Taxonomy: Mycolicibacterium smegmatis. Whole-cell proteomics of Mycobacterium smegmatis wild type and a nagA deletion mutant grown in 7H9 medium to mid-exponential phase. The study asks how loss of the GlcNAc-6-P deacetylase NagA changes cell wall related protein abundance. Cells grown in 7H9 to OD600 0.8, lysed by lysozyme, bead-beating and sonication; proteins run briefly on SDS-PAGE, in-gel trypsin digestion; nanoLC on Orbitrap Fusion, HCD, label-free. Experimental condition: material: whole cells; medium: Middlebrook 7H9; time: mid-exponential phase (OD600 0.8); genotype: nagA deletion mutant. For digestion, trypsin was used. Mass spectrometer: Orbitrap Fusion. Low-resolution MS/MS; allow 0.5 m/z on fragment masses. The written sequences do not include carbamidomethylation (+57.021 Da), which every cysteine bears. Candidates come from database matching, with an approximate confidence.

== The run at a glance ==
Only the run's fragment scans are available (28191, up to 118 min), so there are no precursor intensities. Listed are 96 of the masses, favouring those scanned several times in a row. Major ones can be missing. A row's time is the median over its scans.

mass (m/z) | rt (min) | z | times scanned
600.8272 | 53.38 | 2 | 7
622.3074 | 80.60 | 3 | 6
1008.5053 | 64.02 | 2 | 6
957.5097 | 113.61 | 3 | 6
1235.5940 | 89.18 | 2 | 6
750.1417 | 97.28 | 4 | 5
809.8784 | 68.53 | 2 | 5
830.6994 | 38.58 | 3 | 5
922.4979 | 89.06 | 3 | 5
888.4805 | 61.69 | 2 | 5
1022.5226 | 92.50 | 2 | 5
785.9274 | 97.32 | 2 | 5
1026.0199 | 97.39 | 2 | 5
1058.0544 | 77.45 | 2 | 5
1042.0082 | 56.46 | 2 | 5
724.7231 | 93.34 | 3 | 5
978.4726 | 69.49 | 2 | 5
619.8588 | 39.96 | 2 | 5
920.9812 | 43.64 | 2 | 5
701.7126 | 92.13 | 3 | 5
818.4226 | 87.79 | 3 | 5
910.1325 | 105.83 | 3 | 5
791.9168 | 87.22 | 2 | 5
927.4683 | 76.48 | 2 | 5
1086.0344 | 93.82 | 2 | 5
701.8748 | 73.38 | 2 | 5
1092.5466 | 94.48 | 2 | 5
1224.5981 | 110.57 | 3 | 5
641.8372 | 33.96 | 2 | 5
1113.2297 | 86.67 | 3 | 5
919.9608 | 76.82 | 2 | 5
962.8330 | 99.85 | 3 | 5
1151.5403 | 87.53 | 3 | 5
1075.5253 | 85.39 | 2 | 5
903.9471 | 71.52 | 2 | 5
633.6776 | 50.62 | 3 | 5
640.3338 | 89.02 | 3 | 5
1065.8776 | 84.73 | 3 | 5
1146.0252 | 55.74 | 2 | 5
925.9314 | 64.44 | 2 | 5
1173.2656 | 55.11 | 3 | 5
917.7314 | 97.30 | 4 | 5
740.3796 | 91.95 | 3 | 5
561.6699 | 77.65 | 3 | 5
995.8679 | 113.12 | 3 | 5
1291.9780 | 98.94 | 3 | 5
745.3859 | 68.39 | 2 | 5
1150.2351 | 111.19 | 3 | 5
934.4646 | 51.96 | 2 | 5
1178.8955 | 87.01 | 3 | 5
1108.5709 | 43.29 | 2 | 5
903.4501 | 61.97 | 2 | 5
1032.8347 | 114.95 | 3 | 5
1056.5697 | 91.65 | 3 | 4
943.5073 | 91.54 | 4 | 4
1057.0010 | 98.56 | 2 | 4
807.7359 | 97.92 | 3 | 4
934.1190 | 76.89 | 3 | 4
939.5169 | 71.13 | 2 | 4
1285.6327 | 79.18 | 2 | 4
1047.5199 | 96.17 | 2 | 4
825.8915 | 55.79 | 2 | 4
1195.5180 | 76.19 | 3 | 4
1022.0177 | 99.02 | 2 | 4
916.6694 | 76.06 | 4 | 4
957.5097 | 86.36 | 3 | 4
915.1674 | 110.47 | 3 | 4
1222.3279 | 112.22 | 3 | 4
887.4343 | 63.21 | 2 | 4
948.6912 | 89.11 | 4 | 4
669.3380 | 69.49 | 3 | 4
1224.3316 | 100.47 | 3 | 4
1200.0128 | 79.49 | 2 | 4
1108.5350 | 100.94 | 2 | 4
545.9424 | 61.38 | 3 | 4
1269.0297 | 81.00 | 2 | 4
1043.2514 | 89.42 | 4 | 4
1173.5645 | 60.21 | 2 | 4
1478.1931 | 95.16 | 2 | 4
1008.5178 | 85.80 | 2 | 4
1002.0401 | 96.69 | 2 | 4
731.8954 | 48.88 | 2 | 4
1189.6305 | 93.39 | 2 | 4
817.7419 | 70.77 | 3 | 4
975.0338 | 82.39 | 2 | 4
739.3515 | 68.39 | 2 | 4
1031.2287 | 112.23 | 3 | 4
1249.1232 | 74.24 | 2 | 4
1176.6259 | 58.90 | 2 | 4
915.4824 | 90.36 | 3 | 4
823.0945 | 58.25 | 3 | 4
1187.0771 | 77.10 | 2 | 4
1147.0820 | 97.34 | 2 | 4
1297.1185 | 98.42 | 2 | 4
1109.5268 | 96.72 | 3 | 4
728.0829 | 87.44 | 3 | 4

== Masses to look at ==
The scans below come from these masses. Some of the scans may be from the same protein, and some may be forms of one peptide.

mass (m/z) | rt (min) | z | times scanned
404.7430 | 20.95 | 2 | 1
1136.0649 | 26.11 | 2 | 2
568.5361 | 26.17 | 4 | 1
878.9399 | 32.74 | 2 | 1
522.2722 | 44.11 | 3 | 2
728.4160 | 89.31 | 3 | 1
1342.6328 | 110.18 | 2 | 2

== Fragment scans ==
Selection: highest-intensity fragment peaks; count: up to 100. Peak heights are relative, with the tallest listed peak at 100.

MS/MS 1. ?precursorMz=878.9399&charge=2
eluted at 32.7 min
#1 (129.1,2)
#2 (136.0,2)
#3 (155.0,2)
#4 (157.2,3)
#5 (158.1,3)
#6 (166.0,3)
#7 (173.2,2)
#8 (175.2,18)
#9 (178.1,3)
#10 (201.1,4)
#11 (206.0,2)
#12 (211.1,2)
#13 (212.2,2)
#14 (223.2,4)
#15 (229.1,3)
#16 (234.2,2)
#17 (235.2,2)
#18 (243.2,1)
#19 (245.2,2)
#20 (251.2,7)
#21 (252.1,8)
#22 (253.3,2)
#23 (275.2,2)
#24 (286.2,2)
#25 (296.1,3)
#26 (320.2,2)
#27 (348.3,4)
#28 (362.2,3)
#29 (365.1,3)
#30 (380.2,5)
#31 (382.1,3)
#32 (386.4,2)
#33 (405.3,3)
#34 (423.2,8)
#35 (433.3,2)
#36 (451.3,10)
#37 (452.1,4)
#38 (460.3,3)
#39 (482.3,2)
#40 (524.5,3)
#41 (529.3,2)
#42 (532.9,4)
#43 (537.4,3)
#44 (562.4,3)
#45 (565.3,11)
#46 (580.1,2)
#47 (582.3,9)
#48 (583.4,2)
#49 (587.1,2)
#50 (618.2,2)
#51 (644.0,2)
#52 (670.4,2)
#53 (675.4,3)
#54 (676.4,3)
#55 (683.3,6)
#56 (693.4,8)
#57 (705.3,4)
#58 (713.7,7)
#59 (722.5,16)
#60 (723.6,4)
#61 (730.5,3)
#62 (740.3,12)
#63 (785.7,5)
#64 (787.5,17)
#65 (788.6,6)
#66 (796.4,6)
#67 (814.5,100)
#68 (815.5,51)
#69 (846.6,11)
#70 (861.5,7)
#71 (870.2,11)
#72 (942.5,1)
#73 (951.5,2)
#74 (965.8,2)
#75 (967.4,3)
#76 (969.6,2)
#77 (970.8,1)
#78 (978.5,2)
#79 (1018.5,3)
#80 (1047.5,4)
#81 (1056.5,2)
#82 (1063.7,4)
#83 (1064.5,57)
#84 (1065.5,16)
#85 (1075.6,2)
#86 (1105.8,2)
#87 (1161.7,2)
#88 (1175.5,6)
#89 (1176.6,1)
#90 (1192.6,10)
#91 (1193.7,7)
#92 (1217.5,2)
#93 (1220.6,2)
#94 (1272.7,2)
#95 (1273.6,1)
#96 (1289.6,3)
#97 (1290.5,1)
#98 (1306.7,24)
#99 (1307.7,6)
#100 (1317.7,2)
Best hit: LSIHNQPNLGGSGGYSR [firm, 99%]
Protein: Galactofuranosyltransferase GlfT2 (glfT2, A0R628)
Peak labels:
y1: 175.2
y4: 482.3
y7: 683.3
y8: 740.3
y10: 967.4
y11: 1064.5
y11^2: 532.9
y12: 1192.6
y13: 1306.7
y14^2: 722.5
b2: 201.1
b4: 451.3
b5: 565.3
b6: 693.4
y1-18: 157.2
y11-17: 1047.5
y12-17: 1175.5
y13-17: 1289.6
b4-18: 433.3
b6-18: 675.4
b6-17: 676.4
b10-18: 1056.5
a2: 173.2
a3: 286.2
a4: 423.2
a5: 537.4
prec-18^2: 870.2
y11 M+1: 1065.5
y12-17 M+1: 1176.6
y12 M+1: 1193.7
y13-17 M+1: 1290.5
y13 M+1: 1307.7

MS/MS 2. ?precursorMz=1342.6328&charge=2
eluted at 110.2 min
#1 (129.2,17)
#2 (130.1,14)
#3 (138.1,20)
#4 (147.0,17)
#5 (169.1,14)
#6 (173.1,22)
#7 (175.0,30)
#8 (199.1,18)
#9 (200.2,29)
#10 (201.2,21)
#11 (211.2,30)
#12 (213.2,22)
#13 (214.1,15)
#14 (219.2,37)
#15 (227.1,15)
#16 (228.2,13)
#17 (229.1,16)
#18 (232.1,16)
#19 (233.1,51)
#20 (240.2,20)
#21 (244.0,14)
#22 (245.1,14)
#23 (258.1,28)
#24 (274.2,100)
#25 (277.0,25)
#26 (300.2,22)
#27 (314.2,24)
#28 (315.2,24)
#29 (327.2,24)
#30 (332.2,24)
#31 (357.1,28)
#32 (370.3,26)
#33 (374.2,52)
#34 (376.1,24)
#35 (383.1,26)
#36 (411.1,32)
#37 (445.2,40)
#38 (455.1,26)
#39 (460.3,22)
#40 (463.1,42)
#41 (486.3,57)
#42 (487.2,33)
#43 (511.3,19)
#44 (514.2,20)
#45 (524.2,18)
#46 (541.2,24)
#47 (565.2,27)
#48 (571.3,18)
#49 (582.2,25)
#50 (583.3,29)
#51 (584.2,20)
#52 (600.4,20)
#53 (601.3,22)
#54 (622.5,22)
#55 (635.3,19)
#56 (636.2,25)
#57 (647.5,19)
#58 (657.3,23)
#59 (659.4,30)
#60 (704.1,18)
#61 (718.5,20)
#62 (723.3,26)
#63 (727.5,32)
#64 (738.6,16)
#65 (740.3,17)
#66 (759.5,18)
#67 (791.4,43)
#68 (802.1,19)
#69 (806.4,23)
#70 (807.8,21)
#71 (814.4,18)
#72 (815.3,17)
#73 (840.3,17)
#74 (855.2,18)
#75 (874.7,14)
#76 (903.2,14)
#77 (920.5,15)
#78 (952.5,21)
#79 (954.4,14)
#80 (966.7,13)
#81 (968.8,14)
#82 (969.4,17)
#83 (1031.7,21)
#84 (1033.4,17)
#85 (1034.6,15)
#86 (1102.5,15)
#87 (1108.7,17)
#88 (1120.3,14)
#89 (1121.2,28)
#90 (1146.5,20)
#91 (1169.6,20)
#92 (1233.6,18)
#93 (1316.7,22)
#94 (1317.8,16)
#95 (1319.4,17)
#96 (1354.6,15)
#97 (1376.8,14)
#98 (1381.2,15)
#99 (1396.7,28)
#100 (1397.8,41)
Best hit: AM[Oxidation]EDFLAGPENLFSILESAM[Oxidation]PDVR [firm, 99%]
Protein: Galactofuranosyltransferase GlfT2 (glfT2, A0R628)
Peak labels:
y1: 175.0
y2: 274.2
y4: 486.3
y7: 791.4
y8: 920.5
y9: 1033.4
y10: 1146.5
y11: 1233.6
b2: 219.2
b4: 463.1
b6: 723.3
b4-18: 445.2
a5: 582.2

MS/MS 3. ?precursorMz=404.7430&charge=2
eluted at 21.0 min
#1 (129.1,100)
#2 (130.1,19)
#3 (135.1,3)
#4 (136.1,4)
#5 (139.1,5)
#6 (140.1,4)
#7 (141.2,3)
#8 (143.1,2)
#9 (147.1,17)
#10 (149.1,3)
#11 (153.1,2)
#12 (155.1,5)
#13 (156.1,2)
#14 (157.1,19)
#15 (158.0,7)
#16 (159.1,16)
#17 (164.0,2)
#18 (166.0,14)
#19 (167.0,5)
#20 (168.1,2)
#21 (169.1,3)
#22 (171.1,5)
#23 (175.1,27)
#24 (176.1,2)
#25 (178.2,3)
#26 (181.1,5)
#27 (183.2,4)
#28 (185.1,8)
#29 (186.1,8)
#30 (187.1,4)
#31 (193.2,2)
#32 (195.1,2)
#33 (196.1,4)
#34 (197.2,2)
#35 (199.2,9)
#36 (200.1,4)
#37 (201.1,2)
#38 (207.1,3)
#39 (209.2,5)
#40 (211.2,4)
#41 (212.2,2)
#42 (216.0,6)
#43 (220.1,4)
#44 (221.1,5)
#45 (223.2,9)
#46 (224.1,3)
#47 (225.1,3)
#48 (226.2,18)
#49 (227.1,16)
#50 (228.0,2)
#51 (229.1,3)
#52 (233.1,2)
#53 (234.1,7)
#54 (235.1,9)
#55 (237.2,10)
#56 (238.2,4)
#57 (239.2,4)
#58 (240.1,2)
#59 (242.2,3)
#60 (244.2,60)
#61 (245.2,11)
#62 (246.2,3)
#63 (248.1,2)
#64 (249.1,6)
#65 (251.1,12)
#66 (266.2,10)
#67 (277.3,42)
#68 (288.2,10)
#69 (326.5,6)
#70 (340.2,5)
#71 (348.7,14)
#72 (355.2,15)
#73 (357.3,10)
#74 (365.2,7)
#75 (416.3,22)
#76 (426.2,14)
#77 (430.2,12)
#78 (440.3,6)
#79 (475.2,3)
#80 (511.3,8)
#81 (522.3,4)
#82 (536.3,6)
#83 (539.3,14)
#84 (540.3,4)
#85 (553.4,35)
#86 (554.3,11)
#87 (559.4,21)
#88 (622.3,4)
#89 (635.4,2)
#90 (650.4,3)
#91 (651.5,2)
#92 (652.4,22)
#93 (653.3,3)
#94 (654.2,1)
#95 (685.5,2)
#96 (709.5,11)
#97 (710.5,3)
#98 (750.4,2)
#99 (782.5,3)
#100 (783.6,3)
Best hit: GVVHQLR [good, 90%]
Protein: Galactofuranosyltransferase GlfT2 (glfT2, A0R628)
Peak labels:
y1: 175.1
y2: 288.2
y3: 416.3
y4: 553.4
y4^2: 277.3
y5: 652.4
b2: 157.1
y4-17: 536.3
y5-17: 635.4
b2-18: 139.1
a2: 129.1
y4 M+1: 554.3
y5 M+1: 653.3

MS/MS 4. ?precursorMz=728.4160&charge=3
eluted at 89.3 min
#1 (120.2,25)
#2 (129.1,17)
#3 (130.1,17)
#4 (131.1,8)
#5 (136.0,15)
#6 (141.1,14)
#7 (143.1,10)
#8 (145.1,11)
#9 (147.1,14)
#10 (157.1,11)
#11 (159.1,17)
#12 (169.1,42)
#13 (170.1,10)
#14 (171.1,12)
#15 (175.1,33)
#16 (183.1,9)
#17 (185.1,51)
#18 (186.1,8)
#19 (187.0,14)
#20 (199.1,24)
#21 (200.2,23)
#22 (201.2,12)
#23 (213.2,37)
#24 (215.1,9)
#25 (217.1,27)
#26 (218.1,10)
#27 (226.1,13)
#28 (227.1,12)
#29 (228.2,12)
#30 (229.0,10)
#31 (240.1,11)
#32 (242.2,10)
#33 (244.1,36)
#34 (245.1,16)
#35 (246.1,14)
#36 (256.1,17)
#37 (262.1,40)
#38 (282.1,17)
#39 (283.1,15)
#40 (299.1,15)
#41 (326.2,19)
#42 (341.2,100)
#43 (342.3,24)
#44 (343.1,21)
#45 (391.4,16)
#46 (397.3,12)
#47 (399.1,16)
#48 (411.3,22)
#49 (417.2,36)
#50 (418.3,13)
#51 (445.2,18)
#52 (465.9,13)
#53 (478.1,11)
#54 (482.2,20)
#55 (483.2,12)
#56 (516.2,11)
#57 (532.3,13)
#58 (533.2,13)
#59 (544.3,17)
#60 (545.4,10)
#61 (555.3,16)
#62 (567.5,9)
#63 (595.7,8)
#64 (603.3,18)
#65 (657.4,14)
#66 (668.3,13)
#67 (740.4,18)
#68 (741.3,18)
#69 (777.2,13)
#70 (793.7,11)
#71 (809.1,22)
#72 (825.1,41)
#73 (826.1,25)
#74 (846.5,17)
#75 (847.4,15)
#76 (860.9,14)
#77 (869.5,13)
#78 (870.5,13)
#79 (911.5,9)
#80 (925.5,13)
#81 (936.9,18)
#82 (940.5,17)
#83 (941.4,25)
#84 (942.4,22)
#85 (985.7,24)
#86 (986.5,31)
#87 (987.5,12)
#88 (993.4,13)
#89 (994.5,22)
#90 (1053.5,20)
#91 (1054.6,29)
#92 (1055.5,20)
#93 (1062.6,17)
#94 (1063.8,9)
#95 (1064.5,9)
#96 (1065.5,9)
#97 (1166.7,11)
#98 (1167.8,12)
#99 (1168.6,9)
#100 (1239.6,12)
Best hit: LVVAALHWDGPVSGLIASHLK [firm, 99%]
Protein: Galactofuranosyltransferase GlfT2 (glfT2, A0R628)
Peak labels:
y1: 147.1
y3: 397.3
y5: 555.3
y6: 668.3
y9: 925.5
y14^2: 740.4
y15^2: 809.1
y19^2: 986.5
b2: 213.2
b6: 567.5
b10: 1062.6
y1-18: 129.1
y2-18: 242.2
a2: 185.1
immonium W: 159.1

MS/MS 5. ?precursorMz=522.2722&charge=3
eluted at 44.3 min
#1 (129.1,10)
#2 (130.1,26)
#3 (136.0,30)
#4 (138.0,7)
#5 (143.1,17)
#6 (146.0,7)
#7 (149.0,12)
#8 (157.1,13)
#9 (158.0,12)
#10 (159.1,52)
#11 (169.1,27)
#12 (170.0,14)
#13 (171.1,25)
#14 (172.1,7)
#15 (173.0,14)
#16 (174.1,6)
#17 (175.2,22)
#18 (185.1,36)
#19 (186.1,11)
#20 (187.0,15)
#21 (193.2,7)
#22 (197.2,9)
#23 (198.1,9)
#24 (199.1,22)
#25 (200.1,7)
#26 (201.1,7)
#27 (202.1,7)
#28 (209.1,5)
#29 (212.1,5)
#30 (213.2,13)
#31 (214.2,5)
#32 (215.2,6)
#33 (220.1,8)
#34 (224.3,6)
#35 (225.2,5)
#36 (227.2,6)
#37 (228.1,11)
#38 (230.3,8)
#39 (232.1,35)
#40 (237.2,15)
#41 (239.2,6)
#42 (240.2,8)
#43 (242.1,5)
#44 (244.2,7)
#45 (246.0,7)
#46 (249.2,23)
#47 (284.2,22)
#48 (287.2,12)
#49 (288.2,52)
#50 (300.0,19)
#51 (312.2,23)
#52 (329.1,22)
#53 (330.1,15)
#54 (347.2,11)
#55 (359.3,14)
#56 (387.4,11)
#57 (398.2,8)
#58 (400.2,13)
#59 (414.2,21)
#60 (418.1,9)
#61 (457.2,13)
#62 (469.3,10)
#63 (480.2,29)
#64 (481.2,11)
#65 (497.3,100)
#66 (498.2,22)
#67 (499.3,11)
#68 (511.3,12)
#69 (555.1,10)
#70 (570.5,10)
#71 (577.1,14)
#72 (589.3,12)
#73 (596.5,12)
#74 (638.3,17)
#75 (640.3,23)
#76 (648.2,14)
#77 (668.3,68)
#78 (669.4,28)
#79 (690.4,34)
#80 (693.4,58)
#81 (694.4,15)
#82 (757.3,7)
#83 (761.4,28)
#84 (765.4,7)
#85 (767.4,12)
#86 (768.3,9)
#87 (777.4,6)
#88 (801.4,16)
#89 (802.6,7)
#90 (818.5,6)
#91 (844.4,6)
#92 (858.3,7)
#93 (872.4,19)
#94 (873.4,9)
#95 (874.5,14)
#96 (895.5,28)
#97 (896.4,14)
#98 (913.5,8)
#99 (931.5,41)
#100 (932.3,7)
Best hit: VHSAGWYAPVPAPGR [firm, 99%]
Protein: Galactofuranosyltransferase GlfT2 (glfT2, A0R628)
Peak labels:
y1: 175.2
y2: 232.1
y3: 329.1
y4: 400.2
y5: 497.3
y6: 596.5
y7: 693.4
y7^2: 347.2
b2: 237.2
b6: 638.3
b7: 801.4
b8: 872.4
y1-18: 157.1
y2-17: 215.2
y3-17: 312.2
y5-17: 480.2
a2: 209.1
immonium Y: 136.0
immonium W: 159.1
y5-17 M+1: 481.2
y5 M+1: 498.2
y7 M+1: 694.4
b8 M+1: 873.4

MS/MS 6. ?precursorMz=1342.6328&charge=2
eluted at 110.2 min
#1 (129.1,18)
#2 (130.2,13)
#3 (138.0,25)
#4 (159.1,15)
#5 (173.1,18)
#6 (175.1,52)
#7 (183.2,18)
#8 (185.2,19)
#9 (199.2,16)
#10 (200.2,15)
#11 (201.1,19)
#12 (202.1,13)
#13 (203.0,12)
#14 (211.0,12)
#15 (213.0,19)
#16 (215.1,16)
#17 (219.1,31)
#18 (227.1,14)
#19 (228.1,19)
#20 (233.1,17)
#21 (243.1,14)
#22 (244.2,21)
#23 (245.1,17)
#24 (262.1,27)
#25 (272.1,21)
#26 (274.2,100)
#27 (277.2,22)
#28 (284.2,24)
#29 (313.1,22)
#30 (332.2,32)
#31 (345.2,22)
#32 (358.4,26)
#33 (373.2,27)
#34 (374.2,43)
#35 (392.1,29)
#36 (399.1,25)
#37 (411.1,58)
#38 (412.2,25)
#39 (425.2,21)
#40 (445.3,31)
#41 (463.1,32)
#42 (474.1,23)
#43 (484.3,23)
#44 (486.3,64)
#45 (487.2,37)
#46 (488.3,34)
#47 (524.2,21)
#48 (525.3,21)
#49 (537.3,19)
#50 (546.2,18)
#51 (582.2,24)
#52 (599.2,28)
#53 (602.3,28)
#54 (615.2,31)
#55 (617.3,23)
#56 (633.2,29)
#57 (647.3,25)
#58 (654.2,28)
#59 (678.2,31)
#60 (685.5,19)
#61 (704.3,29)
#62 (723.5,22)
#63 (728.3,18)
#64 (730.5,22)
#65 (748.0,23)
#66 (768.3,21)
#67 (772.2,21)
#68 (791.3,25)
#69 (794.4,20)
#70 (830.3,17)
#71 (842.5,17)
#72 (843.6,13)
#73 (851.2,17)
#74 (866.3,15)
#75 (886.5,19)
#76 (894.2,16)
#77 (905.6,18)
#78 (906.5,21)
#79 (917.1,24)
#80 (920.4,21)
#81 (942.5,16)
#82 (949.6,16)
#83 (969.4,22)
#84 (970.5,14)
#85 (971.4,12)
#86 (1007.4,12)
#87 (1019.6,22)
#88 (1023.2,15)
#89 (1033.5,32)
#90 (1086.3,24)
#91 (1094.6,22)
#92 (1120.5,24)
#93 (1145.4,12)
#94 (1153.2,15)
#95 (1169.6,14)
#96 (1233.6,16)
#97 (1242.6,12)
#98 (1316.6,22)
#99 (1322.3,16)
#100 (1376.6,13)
The same precursor as scan 2 and at about the same time. Recurring here: scan 2's b4, y1, y2, y4, y7, y8, y9 and y11.
Best hit: AM[Oxidation]EDFLAGPENLFSILESAM[Oxidation]PDVR [firm, 99%]
Protein: Galactofuranosyltransferase GlfT2 (glfT2, A0R628)
Peak labels:
y1: 175.1
y2: 274.2
y4: 486.3
y5: 633.2
y6: 704.3
y7: 791.3
y8: 920.4
y9: 1033.5
y11: 1233.6
b2: 219.1
b4: 463.1
b7: 794.4
b2-18: 201.1
b4-18: 445.3
a5: 582.2

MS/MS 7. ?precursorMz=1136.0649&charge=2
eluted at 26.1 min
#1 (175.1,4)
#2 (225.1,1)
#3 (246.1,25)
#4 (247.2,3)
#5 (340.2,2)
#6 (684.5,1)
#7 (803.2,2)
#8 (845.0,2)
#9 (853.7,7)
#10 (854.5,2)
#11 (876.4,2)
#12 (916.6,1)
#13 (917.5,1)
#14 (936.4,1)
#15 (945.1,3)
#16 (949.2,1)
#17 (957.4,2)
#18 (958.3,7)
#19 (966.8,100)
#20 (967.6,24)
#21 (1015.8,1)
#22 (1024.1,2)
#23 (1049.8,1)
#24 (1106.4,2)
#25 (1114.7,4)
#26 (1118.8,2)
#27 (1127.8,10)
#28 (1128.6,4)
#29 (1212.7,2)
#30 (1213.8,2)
Best hit: SHDPETHVRPQINVATQDAR [good, 90%]
Protein: Galactofuranosyltransferase GlfT2 (glfT2, A0R628)
Peak labels:
y1: 175.1
y2: 246.1
y15^2: 853.7
y17^2: 966.8
y18^2: 1024.1
b2: 225.1
b3: 340.2

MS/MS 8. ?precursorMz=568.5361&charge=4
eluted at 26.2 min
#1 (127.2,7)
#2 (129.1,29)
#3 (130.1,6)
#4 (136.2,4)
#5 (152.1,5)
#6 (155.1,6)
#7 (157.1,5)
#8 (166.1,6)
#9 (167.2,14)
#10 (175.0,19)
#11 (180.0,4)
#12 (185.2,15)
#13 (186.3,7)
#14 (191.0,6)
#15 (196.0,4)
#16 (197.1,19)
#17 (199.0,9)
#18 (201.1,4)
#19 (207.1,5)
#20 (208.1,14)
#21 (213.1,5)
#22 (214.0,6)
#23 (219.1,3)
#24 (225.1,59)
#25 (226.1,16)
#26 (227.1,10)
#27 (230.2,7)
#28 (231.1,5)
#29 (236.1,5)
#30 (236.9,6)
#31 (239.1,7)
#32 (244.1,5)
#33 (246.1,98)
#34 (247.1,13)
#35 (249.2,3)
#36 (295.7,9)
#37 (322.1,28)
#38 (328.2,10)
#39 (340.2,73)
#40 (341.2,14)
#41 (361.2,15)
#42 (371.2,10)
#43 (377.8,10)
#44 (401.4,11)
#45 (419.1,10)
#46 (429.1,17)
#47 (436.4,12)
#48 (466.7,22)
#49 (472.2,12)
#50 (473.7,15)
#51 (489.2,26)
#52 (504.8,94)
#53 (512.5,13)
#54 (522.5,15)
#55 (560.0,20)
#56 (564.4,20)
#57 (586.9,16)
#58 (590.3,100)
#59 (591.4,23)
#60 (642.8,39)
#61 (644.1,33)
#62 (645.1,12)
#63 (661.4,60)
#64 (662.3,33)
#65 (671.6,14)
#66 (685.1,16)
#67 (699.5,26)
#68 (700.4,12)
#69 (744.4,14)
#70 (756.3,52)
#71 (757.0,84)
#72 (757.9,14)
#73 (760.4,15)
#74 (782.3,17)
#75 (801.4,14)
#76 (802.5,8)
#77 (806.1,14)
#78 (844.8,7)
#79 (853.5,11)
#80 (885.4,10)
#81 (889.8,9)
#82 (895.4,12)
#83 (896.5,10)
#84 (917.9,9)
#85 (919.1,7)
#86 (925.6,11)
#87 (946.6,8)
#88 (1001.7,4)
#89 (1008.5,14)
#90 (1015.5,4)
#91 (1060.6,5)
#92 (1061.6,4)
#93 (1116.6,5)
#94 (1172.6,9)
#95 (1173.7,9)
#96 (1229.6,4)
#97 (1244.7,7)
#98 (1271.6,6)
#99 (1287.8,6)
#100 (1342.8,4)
The same neutral mass as scan 7, in a different charge state and at about the same time. The peaks in common include that scan's b2, b3, y1, y2 and y15^2.
Best hit: SHDPETHVRPQINVATQDAR [firm, 99%]
Protein: Galactofuranosyltransferase GlfT2 (glfT2, A0R628)
Peak labels:
y1: 175.0
y2: 246.1
y3: 361.2
y4: 489.2
y5: 590.3
y5^2: 295.7
y6: 661.4
y7: 760.4
y12^2: 685.1
y15^2: 853.5
y16^2: 917.9
b2: 225.1
b3: 340.2
b4^2: 219.1
b11^2: 642.8
b12^2: 699.5
b13^2: 756.3
b13^3: 504.8
b14^2: 806.1
y1-18: 157.1
y4-17: 472.2
b2-18: 207.1
b3-18: 322.1
b4-18: 419.1
b8-18: 885.4
a2: 197.1
y5 M+1: 591.4
y6 M+1: 662.3

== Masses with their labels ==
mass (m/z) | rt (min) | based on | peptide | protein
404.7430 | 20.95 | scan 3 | GVVHQLR | glfT2
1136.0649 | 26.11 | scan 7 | SHDPETHVRPQINVATQDAR | glfT2
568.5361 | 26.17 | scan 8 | SHDPETHVRPQINVATQDAR | glfT2
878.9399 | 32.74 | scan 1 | LSIHNQPNLGGSGGYSR | glfT2
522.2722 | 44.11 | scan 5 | VHSAGWYAPVPAPGR | glfT2
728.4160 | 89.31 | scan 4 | LVVAALHWDGPVSGLIASHLK | glfT2
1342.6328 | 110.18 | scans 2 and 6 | AM[Oxidation]EDFLAGPENLFSILESAM[Oxidation]PDVR | glfT2

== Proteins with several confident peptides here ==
- Scans 1, 2, 3, 4, 5, 6, 7 and 8: 6 peptides of Galactofuranosyltransferase GlfT2 (glfT2, A0R628). These scans cover residues 156-170, 233-249, 430-450, 470-493 and 538-564 of its 646 residues.